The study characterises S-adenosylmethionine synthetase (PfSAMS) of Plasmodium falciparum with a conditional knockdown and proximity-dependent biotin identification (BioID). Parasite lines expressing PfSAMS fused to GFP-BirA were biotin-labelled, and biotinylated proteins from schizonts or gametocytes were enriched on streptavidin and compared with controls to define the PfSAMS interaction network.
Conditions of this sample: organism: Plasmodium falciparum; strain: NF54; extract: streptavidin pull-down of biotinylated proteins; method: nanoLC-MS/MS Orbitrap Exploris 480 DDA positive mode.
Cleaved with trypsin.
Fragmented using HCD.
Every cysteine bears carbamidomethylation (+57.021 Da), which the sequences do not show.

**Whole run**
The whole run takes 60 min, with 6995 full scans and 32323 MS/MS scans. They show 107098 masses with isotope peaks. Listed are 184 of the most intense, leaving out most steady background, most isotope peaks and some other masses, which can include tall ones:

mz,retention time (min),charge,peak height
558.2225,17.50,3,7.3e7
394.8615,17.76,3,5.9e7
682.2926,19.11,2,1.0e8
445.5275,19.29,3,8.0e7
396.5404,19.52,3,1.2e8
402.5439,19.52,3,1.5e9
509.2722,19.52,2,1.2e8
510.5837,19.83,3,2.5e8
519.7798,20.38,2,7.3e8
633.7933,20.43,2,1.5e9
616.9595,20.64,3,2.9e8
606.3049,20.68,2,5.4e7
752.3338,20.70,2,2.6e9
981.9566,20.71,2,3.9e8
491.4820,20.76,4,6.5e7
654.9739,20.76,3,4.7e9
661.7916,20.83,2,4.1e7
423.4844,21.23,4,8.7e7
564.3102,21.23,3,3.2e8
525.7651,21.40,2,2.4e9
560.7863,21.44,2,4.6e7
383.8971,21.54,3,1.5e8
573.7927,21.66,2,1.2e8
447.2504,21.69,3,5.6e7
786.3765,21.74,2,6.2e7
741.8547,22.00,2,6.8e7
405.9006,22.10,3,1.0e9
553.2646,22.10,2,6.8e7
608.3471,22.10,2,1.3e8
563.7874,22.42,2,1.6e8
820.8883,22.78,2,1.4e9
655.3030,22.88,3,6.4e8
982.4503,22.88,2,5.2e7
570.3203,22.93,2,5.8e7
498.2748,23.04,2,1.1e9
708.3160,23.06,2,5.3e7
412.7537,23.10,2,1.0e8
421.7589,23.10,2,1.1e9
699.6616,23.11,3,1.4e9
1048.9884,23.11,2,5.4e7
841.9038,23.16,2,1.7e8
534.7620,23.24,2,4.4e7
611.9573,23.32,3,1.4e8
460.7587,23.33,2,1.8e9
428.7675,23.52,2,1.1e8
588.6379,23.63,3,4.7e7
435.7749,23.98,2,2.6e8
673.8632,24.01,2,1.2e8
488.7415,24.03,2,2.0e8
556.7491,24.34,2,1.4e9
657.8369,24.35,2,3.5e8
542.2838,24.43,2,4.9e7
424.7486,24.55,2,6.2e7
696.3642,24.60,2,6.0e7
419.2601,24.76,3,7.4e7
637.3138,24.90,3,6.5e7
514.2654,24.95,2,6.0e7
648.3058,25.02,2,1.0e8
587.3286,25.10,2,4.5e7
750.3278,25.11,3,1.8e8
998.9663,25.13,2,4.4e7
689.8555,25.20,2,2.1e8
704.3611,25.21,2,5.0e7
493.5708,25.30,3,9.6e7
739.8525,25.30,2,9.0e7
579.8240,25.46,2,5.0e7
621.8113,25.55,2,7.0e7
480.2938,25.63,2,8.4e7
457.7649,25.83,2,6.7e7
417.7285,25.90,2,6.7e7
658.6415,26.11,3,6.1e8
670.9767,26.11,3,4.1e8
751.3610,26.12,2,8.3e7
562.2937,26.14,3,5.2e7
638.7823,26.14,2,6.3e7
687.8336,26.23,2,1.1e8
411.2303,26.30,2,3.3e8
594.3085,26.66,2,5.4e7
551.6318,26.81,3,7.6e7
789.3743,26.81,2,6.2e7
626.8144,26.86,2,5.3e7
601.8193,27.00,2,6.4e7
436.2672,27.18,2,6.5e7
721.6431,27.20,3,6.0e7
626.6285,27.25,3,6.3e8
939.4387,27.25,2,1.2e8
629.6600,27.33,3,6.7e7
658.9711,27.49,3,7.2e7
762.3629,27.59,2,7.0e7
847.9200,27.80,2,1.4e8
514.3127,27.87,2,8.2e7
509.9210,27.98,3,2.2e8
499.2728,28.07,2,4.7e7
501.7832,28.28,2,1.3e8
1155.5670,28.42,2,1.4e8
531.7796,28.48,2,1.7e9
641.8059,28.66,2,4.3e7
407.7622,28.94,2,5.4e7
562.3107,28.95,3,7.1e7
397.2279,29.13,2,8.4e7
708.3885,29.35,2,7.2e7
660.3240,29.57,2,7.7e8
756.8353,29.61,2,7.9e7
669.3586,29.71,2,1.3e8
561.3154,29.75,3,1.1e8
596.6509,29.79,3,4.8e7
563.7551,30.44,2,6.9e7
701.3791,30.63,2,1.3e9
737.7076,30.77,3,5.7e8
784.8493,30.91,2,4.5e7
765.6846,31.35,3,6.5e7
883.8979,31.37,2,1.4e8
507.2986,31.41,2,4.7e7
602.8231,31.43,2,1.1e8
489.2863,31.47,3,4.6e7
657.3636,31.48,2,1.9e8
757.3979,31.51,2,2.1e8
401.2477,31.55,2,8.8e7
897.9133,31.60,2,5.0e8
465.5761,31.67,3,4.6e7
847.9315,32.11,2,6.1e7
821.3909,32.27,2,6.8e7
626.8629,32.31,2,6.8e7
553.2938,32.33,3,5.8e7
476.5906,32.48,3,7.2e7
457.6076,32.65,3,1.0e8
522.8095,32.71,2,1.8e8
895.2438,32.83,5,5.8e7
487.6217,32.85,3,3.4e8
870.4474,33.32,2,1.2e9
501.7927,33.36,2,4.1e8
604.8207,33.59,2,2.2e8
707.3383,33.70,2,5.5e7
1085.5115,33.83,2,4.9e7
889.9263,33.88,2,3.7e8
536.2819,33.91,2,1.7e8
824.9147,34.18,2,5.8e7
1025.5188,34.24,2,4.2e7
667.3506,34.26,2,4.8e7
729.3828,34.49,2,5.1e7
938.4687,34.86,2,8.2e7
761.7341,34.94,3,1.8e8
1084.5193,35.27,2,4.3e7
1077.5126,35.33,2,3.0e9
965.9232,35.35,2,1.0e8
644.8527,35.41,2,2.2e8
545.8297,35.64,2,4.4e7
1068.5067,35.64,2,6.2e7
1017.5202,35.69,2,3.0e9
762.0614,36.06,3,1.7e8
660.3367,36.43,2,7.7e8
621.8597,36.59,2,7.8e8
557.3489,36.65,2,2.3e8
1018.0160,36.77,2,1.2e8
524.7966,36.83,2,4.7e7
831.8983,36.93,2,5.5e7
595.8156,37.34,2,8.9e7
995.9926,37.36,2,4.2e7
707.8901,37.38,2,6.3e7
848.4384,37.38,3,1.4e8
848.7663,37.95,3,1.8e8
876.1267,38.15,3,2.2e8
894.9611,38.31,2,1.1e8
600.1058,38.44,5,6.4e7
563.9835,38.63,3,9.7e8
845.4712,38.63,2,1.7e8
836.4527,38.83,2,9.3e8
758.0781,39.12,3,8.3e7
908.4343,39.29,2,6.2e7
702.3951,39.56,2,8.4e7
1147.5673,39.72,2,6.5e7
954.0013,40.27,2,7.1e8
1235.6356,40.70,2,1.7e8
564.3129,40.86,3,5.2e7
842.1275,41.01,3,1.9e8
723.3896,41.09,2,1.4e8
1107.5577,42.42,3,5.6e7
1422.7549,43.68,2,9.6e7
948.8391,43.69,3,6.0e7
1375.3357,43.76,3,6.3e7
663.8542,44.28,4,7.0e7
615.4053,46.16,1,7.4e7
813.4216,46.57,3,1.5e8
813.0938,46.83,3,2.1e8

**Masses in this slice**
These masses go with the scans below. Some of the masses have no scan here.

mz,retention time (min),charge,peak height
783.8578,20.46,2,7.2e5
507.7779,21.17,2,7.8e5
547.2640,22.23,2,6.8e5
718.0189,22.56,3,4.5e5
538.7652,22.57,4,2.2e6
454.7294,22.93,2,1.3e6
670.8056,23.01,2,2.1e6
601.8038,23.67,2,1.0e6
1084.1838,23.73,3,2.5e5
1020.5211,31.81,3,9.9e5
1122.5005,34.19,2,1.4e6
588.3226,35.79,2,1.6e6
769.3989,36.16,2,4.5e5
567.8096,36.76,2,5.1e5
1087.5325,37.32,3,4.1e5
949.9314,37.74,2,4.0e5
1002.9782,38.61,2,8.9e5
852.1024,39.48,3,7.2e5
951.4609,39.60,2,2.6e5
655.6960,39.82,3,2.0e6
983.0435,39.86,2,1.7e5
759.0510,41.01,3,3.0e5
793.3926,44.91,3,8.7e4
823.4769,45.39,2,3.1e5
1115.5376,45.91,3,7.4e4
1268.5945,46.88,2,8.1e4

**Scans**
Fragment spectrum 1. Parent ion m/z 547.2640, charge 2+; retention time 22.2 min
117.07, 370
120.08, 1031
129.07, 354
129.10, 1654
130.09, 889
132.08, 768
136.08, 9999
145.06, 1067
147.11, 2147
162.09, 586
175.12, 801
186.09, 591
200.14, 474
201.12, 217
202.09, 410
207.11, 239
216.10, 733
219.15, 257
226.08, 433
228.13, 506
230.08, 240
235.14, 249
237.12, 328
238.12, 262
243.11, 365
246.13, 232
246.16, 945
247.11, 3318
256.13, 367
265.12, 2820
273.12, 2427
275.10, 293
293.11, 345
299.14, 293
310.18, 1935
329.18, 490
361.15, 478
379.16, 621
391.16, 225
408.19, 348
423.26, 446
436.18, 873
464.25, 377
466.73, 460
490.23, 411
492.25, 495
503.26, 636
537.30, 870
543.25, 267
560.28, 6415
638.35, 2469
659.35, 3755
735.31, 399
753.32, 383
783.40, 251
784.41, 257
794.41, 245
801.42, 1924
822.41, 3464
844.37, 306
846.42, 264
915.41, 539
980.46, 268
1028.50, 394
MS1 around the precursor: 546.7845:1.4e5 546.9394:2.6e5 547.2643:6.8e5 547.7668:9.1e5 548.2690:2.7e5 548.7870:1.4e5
Peak labels:
ion	m/z
y1	147.11
y2	310.18
y3	423.26
y4	537.30
y5	638.35
y6	801.42
b2	293.11
y1-18	129.10
y1-17	130.09
y6-18	783.40
b2-18	275.10
a2	265.12
int(TNI)	329.18
int(YTN-18)	361.15
int(YTN)	379.16
int(YTNI)	492.25
imm Y	136.08
What it could be:
1. EYYTNIYK, 0.99

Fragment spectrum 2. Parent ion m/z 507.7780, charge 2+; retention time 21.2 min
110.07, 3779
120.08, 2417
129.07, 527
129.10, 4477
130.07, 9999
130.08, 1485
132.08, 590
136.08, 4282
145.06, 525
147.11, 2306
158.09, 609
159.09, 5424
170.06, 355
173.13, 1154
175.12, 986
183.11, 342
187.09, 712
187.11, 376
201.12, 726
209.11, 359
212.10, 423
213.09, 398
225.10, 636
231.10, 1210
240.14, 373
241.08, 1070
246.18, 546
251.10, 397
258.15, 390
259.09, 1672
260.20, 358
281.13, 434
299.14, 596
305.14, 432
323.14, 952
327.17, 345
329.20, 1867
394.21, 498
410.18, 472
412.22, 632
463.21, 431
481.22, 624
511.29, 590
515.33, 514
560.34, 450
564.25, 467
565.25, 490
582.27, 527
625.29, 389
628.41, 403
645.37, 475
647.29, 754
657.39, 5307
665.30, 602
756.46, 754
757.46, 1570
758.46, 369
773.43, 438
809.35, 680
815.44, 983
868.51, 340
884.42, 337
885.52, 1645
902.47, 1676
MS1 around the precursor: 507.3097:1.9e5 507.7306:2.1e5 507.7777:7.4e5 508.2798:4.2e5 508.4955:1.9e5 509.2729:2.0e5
Peak labels:
ion	m/z
y1	147.11
y2	246.18
y5	560.34
y6	657.39
y6^2	329.20
y7	756.46
b2	259.09
y1-18	129.10
y1-17	130.08
b2-18	241.08
a2	231.10
int(PNS-18)	281.13
int(PNS)	299.14
int(PNSI)	412.22
int(PNSIV)	511.29
What it could be:
1. EEVPNSIVK, 0.99

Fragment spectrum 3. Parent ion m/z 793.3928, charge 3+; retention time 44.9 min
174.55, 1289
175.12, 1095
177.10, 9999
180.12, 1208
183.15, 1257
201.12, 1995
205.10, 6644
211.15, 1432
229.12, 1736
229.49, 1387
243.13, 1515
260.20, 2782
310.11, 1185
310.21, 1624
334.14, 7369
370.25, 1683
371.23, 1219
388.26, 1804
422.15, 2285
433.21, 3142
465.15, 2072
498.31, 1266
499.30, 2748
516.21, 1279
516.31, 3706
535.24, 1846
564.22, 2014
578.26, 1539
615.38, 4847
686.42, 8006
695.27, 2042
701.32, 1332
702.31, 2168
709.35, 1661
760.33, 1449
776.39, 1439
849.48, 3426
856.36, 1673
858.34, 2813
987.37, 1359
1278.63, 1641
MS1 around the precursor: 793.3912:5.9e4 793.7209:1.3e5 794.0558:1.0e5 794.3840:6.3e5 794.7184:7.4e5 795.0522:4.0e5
Peak labels: none made
What it could be: unassigned

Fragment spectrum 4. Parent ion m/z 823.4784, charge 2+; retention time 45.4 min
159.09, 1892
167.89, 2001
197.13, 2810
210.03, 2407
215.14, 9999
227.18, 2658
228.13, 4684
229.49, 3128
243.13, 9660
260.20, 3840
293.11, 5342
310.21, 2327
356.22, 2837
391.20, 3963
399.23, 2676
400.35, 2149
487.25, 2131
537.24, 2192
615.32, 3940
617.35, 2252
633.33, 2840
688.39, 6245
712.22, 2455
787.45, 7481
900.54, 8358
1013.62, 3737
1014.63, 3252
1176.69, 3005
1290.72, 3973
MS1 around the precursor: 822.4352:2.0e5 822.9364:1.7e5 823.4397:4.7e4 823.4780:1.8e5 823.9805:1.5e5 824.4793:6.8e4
Peak labels:
ion	m/z
y2	260.20
y5	617.35
y6	688.39
y7	787.45
y8	900.54
y9	1013.62
y10	1176.69
y11	1290.72
b2	243.13
b3	356.22
b5	633.33
b5-18	615.32
a2	215.14
int(LL)	227.18
int(LN)	228.13
int(LNY)	391.20
int(LVAD)	399.23
What it could be:
1. ELLNYLLVADIEIK, 0.99

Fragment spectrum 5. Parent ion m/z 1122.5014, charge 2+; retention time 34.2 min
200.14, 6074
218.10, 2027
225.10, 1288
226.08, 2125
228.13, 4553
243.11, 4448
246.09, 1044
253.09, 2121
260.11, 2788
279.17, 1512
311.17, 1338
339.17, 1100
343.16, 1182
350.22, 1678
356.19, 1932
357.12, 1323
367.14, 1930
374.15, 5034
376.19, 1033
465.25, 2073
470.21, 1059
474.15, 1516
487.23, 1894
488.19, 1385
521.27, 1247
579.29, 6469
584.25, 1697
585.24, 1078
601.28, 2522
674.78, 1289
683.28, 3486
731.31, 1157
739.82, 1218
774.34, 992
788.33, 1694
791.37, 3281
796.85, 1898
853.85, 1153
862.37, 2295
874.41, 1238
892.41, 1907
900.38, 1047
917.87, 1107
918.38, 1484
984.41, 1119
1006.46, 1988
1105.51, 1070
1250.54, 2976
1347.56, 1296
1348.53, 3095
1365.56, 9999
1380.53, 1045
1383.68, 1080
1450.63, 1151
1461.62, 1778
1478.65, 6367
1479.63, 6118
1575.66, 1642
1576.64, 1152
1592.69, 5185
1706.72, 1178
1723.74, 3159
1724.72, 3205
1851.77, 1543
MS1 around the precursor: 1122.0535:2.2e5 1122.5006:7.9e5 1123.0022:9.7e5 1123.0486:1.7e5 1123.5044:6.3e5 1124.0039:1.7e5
Peak labels:
ion	m/z
y2	279.17
y4	521.27
b3	350.22
b4	465.25
b5	579.29
b7	791.37
b8	892.41
b9	1006.46
b11	1250.54
b12	1365.56
b12^2	683.28
b13	1478.65
b13^2	739.82
b14	1592.69
b14^2	796.85
b15	1723.74
b15^2	862.37
b16	1851.77
y3-17	376.19
y9-18	1105.51
b7-17	774.34
b8-18	874.41
b12-18	1347.56
b12-17	1348.53
b12-17^2	674.78
b13-17	1461.62
b13-17^2	731.31
b14-17	1575.66
b14-17^2	788.33
b15-17	1706.72
b15-17^2	853.85
b16-17^2	917.87
int(IN-28)	200.14
int(NM-28)	218.10
int(HD-28)	225.10
int(IN)	228.13
int(QN)	243.11
int(NM)	246.09
int(HD)	253.09
int(MQ)	260.11
int(DIN)	343.16
int(QNL)	356.19
int(HDN)	367.14
int(NMQ)	374.15
int(NDED)	474.15
int(INMQ)	487.23
int(NMQN)	488.19
b16-17^2 iso1	918.38
What it could be:
1. IVHDNPDTNDEDINMQNLF, 0.99

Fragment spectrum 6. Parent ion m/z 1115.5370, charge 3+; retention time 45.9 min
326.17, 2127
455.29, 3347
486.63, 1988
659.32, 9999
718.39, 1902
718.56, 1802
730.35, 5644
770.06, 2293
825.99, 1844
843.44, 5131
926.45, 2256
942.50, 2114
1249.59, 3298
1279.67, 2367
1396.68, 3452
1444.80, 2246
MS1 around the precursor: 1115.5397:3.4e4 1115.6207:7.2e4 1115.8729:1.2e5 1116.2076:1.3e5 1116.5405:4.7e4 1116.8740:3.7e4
Peak labels:
ion	m/z
y5	659.32
y6	730.35
y7	843.44
y8	942.50
y10	1249.59
y11	1396.68
b4	455.29
b11	1279.67
What it could be:
1. ILLDPLDEEIQTYCSSAFCFVIAPDYHK, 0.90

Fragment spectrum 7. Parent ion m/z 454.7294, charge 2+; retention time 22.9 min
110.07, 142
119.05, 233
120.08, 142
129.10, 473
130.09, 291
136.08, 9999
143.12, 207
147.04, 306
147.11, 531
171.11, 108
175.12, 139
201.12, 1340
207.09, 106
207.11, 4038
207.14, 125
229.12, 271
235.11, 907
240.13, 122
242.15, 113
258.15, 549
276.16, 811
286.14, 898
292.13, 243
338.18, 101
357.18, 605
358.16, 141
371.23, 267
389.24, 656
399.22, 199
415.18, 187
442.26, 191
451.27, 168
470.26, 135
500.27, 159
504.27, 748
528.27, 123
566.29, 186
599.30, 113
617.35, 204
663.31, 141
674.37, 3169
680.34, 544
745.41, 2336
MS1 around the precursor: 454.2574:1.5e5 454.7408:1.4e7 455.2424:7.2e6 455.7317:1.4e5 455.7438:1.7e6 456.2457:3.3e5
Peak labels:
ion	m/z
y1	175.12
y2	338.18
y3	451.27
y4	566.29
y5	680.34
b2	229.12
y5-17	663.31
a2	201.12
imm Y	136.08
What it could be:
1. DLNDIYR, 0.98

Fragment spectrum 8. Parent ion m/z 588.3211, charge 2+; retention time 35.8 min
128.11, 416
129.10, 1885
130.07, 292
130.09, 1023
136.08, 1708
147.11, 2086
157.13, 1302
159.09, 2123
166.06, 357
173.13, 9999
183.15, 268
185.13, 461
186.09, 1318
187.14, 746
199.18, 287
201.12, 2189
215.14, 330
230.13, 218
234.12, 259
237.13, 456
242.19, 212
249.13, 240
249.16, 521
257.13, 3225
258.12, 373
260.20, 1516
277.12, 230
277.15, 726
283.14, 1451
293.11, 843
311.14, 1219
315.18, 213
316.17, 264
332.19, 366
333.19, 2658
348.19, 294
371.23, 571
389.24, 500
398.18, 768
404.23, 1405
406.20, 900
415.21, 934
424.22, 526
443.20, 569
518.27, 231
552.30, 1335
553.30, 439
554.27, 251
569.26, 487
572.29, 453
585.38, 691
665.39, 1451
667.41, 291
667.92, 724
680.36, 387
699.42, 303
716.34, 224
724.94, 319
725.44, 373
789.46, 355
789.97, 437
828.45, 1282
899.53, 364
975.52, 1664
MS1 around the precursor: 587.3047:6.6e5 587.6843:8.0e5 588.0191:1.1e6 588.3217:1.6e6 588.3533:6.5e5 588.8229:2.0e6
Peak labels:
ion	m/z
y1	147.11
y2	260.20
y3	389.24
y4	552.30
y5	665.39
y5^2	333.19
y6	828.45
y7	975.52
b2	201.12
b3	348.19
y1-18	129.10
y1-17	130.09
y2-18	242.19
y3-18	371.23
a2	173.13
int(YI-28)	249.16
int(YI)	277.15
int(FY-28)	283.14
int(YE)	293.11
int(FY)	311.14
int(IYE)	406.20
int(IFY)	424.22
int(YIYE)	569.26
imm Y	136.08
What it could be:
1. SIFYIYEIK, 0.99

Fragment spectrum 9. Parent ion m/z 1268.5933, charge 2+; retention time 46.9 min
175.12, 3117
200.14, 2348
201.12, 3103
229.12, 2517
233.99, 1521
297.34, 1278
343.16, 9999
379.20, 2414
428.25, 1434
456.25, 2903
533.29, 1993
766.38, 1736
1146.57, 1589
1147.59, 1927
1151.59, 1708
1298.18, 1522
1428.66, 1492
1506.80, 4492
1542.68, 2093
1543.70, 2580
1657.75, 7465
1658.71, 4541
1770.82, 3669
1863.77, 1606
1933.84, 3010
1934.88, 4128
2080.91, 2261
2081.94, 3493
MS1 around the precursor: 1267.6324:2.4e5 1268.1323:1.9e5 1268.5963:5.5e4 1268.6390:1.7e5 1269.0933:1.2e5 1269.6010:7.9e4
Peak labels:
ion	m/z
y1	175.12
y4	533.29
y12	1542.68
y13	1657.75
y14	1770.82
y15	1933.84
y16	2080.91
b2	229.12
b3	343.16
b4	456.25
b6	766.38
a2	201.12
a4	428.25
What it could be:
1. DINIFYIDDNYNENLFNMIR, 0.90

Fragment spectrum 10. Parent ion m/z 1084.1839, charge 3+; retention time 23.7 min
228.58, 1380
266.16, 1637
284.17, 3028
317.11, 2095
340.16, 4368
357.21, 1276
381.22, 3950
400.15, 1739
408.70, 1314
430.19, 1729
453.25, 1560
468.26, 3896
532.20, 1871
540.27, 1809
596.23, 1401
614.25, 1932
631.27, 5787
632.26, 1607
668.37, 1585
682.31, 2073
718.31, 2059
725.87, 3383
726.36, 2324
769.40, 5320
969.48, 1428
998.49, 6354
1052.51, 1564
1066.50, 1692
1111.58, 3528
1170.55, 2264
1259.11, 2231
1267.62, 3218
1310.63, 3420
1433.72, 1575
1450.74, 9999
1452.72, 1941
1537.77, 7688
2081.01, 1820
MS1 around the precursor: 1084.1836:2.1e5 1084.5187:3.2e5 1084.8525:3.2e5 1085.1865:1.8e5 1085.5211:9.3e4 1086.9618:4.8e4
Peak labels:
ion	m/z
y2	284.17
y3	381.22
y4	468.26
y6	668.37
y9	998.49
y10	1111.58
y13	1450.74
y13^2	725.87
y14	1537.77
y19	2081.01
y24^2	1310.63
b3	317.11
b5	532.20
b6	631.27
b7	718.31
b11	1170.55
y2-18	266.16
y13-17	1433.72
b4-18	400.15
b6-17	614.25
int(PNQ)	340.16
int(DTNV)	430.19
What it could be:
1. SNDTNVSPNQINDTNVSPNQINDTTVSPHK, 0.90

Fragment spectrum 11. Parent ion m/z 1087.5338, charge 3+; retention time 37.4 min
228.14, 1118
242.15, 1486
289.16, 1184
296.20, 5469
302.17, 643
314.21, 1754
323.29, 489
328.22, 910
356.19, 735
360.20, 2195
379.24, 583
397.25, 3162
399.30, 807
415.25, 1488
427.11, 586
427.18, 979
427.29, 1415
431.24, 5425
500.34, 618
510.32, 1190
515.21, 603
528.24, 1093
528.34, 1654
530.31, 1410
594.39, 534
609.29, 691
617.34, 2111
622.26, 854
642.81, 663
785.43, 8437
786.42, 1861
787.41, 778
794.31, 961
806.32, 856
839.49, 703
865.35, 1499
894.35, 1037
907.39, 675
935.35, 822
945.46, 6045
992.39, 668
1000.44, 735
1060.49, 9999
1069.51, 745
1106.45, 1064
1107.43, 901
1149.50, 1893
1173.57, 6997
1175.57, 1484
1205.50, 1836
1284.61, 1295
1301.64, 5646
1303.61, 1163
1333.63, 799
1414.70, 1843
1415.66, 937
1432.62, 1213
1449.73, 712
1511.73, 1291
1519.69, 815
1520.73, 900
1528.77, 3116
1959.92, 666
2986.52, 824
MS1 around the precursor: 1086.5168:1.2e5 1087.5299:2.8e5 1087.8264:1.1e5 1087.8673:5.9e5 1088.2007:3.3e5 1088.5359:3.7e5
Peak labels:
ion	m/z
y2	289.16
y3	360.20
y4	431.24
y5	530.31
y6	617.34
y8	785.43
y9	945.46
y10	1060.49
y11	1173.57
y12	1301.64
y13	1414.70
y14	1528.77
b3	314.21
b4	427.29
b5	528.34
b8	839.49
b12	1333.63
b14	1519.69
y12-17	1284.61
y12-17^2	642.81
y14-17	1511.73
b3-18	296.20
b5-18	510.32
a5	500.34
int(NL)	228.14
int(LQ)	242.15
int(LIT)	328.22
int(NLQ)	356.19
int(SLIT)	415.25
int(PDVD)	427.18
What it could be:
1. LSLITPDVDTYDEGNVNLQIDCPASVAANR, 0.99

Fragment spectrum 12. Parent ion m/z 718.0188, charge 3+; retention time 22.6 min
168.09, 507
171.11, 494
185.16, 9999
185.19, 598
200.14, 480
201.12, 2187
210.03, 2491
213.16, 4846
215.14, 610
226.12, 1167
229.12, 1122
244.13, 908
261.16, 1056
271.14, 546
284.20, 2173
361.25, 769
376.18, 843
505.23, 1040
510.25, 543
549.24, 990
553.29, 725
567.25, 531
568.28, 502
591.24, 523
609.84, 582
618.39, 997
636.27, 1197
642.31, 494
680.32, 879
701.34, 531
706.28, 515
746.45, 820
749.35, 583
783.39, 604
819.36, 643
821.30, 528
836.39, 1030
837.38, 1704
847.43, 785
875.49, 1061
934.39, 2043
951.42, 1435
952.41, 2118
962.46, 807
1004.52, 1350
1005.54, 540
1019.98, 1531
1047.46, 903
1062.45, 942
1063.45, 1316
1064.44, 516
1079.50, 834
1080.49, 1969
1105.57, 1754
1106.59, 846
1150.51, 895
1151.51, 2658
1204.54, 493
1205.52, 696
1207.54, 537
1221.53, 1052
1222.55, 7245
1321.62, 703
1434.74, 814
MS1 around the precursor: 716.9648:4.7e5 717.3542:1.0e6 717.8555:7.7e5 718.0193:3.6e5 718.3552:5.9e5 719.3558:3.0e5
Peak labels:
ion	m/z
y3	361.25
y5	618.39
y6	746.45
y7	875.49
y8	1004.52
y9	1105.57
y9^2	553.29
y10^2	609.84
y12	1434.74
y13^2	783.39
y14^2	847.43
y16^2	962.46
y17^2	1019.98
y17^3	680.32
b2	229.12
b7	819.36
b8	934.39
b9	1047.46
a2	201.12
What it could be:
1. IDDDKMTDLTEEQKETLK, 0.99

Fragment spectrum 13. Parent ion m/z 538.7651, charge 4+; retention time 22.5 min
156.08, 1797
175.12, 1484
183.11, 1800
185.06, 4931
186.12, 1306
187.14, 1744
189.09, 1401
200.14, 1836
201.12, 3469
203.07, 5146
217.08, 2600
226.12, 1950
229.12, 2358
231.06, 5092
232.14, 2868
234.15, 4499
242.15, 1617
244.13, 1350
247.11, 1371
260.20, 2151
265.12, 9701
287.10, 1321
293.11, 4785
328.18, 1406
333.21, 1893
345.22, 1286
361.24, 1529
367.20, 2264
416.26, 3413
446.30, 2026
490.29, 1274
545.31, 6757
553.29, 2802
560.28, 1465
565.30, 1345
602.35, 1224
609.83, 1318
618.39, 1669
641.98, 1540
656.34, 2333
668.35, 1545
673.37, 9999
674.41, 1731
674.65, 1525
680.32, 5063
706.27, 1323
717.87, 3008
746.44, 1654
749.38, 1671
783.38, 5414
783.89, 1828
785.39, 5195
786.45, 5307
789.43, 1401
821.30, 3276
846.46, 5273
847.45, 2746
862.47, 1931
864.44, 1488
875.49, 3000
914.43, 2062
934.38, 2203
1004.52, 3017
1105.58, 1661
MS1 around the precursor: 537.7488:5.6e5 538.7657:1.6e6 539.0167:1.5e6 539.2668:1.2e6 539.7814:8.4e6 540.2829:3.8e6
Same neutral mass as scan 12, in a different charge state and at about the same time. Shared peaks include scan 12's y6, y7, y8, y9, y9^2, y10^2, y13^2 and y17^3.
Peak labels:
ion	m/z
y2	260.20
y3	361.24
y4	490.29
y5	618.39
y6	746.44
y7	875.49
y8	1004.52
y9	1105.58
y9^2	553.29
y10^2	609.83
y12^2	717.87
y13^2	783.38
y14^3	565.30
y16^3	641.98
y17^3	680.32
b2	229.12
b8	934.38
a2	201.12
What it could be:
1. IDDDKMTDLTEEQKETLK, 0.99

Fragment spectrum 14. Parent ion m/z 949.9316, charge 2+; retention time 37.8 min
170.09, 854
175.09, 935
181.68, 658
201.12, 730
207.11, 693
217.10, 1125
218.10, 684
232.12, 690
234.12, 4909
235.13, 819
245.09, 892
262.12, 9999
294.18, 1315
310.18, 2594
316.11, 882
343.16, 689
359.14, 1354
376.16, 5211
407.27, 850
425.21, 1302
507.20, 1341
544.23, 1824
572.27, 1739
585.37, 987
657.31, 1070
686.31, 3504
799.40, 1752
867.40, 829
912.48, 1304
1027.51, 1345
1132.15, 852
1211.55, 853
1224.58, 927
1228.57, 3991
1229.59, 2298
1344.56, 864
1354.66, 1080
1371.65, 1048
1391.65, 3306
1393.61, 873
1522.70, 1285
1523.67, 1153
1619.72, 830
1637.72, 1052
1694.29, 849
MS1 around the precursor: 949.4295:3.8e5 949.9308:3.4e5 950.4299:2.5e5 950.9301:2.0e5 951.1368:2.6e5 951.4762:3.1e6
Peak labels:
ion	m/z
y2	310.18
y3	425.21
y4	572.27
y5	686.31
y6	799.40
y7	912.48
y8	1027.51
y10	1228.57
y11	1391.65
y12	1522.70
b2	262.12
b3	376.16
b4	507.20
y10-17	1211.55
y13-17	1619.72
b2-17	245.09
b3-17	359.14
a2	234.12
int(NDL)	343.16
What it could be:
1. NFNMYSNDLLNFDYK with an M+1 precursor, 0.99

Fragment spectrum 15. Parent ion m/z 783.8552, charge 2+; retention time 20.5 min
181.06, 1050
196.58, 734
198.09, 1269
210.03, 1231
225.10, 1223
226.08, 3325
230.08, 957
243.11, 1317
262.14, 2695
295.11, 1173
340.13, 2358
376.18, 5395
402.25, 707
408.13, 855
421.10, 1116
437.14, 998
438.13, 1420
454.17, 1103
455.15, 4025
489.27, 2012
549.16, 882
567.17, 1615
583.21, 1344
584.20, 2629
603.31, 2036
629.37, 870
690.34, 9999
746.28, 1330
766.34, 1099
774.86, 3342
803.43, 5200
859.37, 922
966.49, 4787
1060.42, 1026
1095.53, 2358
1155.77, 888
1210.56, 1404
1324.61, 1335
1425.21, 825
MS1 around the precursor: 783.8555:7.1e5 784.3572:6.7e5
Peak labels:
ion	m/z
y2	262.14
y3	376.18
y4	489.27
y5	603.31
y6	690.34
y7	803.43
y8	966.49
y9	1095.53
y10	1210.56
y11	1324.61
b2	243.11
b2-18	225.10
b2-17	226.08
b3-17	340.13
b4-18	454.17
b4-17	455.15
b5-18	583.21
b5-17	584.20
b6-18	746.28
precursor-18^2	774.86
int(ND)	230.08
What it could be:
1. QNNDEYISNINDK, 0.99

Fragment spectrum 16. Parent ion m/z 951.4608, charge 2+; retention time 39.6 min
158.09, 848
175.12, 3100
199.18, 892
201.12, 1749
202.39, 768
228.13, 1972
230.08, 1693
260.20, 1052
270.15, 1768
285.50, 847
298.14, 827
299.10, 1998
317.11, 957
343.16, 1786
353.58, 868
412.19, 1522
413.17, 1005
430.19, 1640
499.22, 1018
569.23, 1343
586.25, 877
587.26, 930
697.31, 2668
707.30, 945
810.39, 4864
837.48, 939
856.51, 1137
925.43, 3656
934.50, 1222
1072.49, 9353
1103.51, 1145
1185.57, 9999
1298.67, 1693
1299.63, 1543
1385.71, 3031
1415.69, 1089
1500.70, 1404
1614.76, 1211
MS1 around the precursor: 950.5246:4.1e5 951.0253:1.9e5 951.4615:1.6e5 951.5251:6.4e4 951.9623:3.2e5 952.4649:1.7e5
Peak labels:
ion	m/z
y1	175.12
y5	697.31
y6	810.39
y7	925.43
y8	1072.49
y9	1185.57
y10	1298.67
y11	1385.71
y12	1500.70
y13	1614.76
y1-17	158.09
b3-18	270.15
b5-18	499.22
b6-18	586.25
int(SI)	201.12
int(IN)	228.13
int(ND)	230.08
int(NDS-18)	299.10
int(NDS)	317.11
int(IND)	343.16
int(SIND)	430.19
What it could be:
1. SSINDSIIFDLNYMNR, 0.99

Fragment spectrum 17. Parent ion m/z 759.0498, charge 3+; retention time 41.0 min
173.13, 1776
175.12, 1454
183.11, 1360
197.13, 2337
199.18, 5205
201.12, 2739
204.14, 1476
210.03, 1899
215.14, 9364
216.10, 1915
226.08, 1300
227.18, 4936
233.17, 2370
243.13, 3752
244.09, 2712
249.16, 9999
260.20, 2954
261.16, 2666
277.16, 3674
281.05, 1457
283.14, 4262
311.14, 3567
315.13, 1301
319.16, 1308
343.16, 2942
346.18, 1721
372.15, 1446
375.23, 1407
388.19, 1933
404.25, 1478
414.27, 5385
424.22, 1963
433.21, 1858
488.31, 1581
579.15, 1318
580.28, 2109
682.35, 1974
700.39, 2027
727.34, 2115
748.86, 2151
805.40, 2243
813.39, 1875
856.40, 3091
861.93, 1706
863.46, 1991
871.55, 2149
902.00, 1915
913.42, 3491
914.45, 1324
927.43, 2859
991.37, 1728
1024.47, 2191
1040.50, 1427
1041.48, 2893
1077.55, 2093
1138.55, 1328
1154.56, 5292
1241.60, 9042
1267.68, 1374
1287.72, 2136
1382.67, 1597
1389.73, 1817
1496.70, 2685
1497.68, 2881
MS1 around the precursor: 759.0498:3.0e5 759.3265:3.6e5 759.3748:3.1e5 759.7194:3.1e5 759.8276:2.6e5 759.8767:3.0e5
Peak labels:
ion	m/z
y3	404.25
y5	682.35
y6	813.39
y7	927.43
y8	1040.50
y9	1154.56
y11	1382.67
y12	1496.70
y12^2	748.86
y13^2	805.40
y14^2	861.93
b2	243.13
b3-18	388.19
a2	215.14
int(IND)	343.16
int(LYF)	424.22
What it could be:
1. ELYFLINDINLNMYDKEK, 0.99

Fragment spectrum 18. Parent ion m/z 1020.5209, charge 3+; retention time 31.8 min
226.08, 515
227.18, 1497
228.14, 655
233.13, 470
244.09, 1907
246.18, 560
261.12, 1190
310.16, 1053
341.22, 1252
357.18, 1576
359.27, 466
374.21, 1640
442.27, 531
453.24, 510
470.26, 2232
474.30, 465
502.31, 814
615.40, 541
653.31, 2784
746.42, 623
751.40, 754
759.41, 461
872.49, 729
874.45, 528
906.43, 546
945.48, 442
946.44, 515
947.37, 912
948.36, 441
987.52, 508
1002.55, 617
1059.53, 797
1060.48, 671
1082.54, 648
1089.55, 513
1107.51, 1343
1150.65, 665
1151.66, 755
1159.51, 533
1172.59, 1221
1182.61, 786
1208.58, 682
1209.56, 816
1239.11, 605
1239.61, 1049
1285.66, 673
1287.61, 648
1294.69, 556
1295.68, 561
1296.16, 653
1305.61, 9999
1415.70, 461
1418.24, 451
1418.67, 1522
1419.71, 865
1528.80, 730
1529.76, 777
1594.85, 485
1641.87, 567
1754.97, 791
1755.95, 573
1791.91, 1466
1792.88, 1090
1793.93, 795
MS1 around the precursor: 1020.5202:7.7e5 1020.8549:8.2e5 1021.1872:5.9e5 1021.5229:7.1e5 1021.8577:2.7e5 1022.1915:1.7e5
Peak labels:
ion	m/z
y2	246.18
y3	359.27
y4	474.30
y7	746.42
y8	906.43
y10	1107.51
y11	1208.58
y12	1305.61
y12^2	653.31
y13	1418.67
y16	1791.91
y23^2	1239.11
b2	227.18
b3	341.22
b4	470.26
b15	1641.87
b16	1754.97
y12-18	1287.61
b4-17	453.24
b7-17	751.40
a4	442.27
int(NE-18)	226.08
int(LN)	228.14
int(PY-28)	233.13
int(NE)	244.09
int(PY)	261.12
int(LNE)	357.18
int(PYI)	374.21
int(KPYI)	502.31
y23^2 iso1	1239.61
What it could be:
1. ILNELNADGAEKPYIIPTSNCSANDIVK, 0.99

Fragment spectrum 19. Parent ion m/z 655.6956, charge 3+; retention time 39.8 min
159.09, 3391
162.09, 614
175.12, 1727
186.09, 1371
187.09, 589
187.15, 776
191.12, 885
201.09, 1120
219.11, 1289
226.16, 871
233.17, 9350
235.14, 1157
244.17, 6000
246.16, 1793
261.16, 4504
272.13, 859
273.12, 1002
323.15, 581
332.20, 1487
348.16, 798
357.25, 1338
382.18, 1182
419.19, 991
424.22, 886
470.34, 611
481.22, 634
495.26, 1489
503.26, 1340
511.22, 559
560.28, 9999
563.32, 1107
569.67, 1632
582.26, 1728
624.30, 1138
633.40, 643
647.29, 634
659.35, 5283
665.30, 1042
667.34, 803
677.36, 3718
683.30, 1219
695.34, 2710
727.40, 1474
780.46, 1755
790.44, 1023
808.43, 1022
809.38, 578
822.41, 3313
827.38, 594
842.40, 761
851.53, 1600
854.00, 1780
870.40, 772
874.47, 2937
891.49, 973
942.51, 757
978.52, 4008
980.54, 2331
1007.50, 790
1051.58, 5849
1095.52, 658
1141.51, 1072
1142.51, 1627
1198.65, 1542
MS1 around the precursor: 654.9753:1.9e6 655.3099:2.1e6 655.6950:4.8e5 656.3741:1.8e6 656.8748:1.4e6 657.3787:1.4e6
Peak labels:
ion	m/z
y1	175.12
y5	563.32
y6	677.36
y7	790.44
y8	891.49
y9	978.52
b6	727.40
b7	874.47
y6-18	659.35
What it could be:
1. KIEIENFISTINSTISR, 0.99
Apparently also in the isolation window: NAHSATTWSGQYVGGAEAR/3 at m/z 654.98, with b2 186.09, y2 246.16, b3 323.15, b5 481.22, y5 503.26, y6 560.28, b6 582.26, y8 822.41, b11 1141.51

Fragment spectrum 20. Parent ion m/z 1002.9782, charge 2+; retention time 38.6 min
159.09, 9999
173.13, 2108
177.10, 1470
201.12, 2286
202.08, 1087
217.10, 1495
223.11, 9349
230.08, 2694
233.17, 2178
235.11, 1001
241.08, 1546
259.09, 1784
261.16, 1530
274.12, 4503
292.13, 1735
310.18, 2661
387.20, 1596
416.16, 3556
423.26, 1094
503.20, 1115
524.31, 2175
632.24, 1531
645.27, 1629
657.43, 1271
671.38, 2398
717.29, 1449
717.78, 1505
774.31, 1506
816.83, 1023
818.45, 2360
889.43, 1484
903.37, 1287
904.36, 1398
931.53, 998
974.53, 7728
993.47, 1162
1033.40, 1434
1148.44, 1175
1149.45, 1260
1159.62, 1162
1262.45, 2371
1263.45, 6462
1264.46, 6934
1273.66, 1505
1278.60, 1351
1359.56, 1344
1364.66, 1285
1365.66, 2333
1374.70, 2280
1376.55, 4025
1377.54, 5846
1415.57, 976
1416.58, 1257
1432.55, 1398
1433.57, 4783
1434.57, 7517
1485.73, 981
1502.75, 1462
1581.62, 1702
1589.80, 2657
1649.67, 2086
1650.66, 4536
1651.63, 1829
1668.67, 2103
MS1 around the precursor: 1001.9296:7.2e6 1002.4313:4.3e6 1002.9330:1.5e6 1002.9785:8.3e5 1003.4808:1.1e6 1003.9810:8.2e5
Peak labels:
ion	m/z
y2	310.18
y3	423.26
y4	524.31
y5	671.38
y6	818.45
y7	931.53
y9	1159.62
y10	1273.66
y11	1374.70
y13	1589.80
b2	230.08
b3	416.16
b4	503.20
y12-17	1485.73
a2	202.08
imm W	159.09
What it could be:
1. NDWSQTNNNLFFTLYK, 0.99

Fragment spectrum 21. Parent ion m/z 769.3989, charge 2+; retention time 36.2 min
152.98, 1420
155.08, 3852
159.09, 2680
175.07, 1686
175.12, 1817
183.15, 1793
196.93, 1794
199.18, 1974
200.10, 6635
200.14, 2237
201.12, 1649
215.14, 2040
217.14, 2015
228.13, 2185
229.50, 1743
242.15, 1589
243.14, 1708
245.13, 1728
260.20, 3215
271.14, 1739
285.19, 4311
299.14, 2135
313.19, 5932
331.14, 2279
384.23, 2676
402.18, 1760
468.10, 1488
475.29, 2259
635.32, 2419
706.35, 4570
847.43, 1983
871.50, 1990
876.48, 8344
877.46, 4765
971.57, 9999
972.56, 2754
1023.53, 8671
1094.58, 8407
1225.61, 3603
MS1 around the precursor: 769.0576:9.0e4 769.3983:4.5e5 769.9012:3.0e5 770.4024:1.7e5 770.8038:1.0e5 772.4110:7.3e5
Peak labels:
ion	m/z
y2	260.20
y4	475.29
y5	635.32
y6	706.35
y8	876.48
y9	1023.53
y10	1094.58
y11	1225.61
b3	200.10
b4	313.19
a4	285.19
int(NI-28)	200.14
int(NI)	228.13
int(GAL)	242.15
int(LM)	245.13
int(GLAC)	402.18
What it could be:
1. AGALMAFGLACTNIK, 0.99

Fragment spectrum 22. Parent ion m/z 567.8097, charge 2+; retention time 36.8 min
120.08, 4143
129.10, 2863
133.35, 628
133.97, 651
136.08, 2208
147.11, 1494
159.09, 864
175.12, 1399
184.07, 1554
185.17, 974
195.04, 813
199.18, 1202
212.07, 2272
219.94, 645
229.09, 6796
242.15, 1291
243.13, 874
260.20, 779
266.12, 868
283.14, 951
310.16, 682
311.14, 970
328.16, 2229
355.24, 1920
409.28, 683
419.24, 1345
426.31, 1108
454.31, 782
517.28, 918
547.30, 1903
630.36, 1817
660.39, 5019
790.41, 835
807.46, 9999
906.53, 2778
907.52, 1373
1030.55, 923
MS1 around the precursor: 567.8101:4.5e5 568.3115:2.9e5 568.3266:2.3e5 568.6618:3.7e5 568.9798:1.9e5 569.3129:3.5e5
Peak labels:
ion	m/z
y1	175.12
y3	419.24
y4	547.30
y5	660.39
y6	807.46
y7	906.53
b2	229.09
b3	328.16
b2-17	212.07
b3-17	311.14
int(LQ)	242.15
imm F	120.08
What it could be:
1. NNVFLQMLR, 0.99

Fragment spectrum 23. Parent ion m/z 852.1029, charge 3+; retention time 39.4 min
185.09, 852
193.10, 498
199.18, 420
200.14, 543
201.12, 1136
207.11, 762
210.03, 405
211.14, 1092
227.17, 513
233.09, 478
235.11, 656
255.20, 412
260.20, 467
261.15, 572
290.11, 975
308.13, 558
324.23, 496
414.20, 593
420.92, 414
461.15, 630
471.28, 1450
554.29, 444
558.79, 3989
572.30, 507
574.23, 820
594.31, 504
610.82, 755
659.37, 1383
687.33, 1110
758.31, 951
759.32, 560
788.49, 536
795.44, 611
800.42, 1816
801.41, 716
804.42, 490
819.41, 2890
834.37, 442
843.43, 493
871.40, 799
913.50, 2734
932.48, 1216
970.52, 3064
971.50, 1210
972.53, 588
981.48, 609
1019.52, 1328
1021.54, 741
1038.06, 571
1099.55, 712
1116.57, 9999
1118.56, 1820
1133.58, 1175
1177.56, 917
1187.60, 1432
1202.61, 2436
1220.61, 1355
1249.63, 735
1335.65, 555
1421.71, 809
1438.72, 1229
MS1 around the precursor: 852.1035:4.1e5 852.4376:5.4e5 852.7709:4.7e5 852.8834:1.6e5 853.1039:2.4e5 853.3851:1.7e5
Peak labels:
ion	m/z
y6	659.37
y7	819.41
y8	932.48
y9	1019.52
y10	1116.57
y10^2	558.79
y11	1187.60
y11^2	594.31
y13	1421.71
b5	572.30
b6	687.33
b7	800.42
b8	913.50
b9	970.52
b10	1133.58
b11	1220.61
b13	1438.72
y10-17	1099.55
b5-18	554.29
b11-18	1202.61
int(PS)	185.09
int(IL-28)	199.18
int(SI)	201.12
int(SF-28)	207.11
int(IL)	227.17
int(SF)	235.11
int(GYS-18)	290.11
int(GYS)	308.13
int(GQDI)	414.20
int(CGQD)	461.15
What it could be:
1. KDNTIDILGYSFAPSICGQDIVK, 0.99

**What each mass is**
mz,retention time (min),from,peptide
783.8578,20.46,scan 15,QNNDEYISNINDK
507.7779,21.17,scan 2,EEVPNSIVK
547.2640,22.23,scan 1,EYYTNIYK
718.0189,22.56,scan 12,IDDDKMTDLTEEQKETLK
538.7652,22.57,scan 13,IDDDKMTDLTEEQKETLK
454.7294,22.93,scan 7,DLNDIYR
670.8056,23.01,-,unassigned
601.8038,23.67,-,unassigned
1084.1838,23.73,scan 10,SNDTNVSPNQINDTNVSPNQINDTTVSPHK
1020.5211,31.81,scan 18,ILNELNADGAEKPYIIPTSNCSANDIVK
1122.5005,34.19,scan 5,IVHDNPDTNDEDINMQNLF
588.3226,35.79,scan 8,SIFYIYEIK
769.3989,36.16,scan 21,AGALMAFGLACTNIK
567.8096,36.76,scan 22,NNVFLQMLR
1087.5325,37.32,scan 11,LSLITPDVDTYDEGNVNLQIDCPASVAANR
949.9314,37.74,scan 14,NFNMYSNDLLNFDYK with an M+1 precursor
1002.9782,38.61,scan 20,NDWSQTNNNLFFTLYK
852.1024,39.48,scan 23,KDNTIDILGYSFAPSICGQDIVK
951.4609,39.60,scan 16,SSINDSIIFDLNYMNR
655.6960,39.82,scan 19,KIEIENFISTINSTISR
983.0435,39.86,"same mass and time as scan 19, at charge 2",KIEIENFISTINSTISR
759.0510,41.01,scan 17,ELYFLINDINLNMYDKEK
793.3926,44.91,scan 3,unassigned
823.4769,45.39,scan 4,ELLNYLLVADIEIK
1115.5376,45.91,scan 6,ILLDPLDEEIQTYCSSAFCFVIAPDYHK
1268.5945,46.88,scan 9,DINIFYIDDNYNENLFNMIR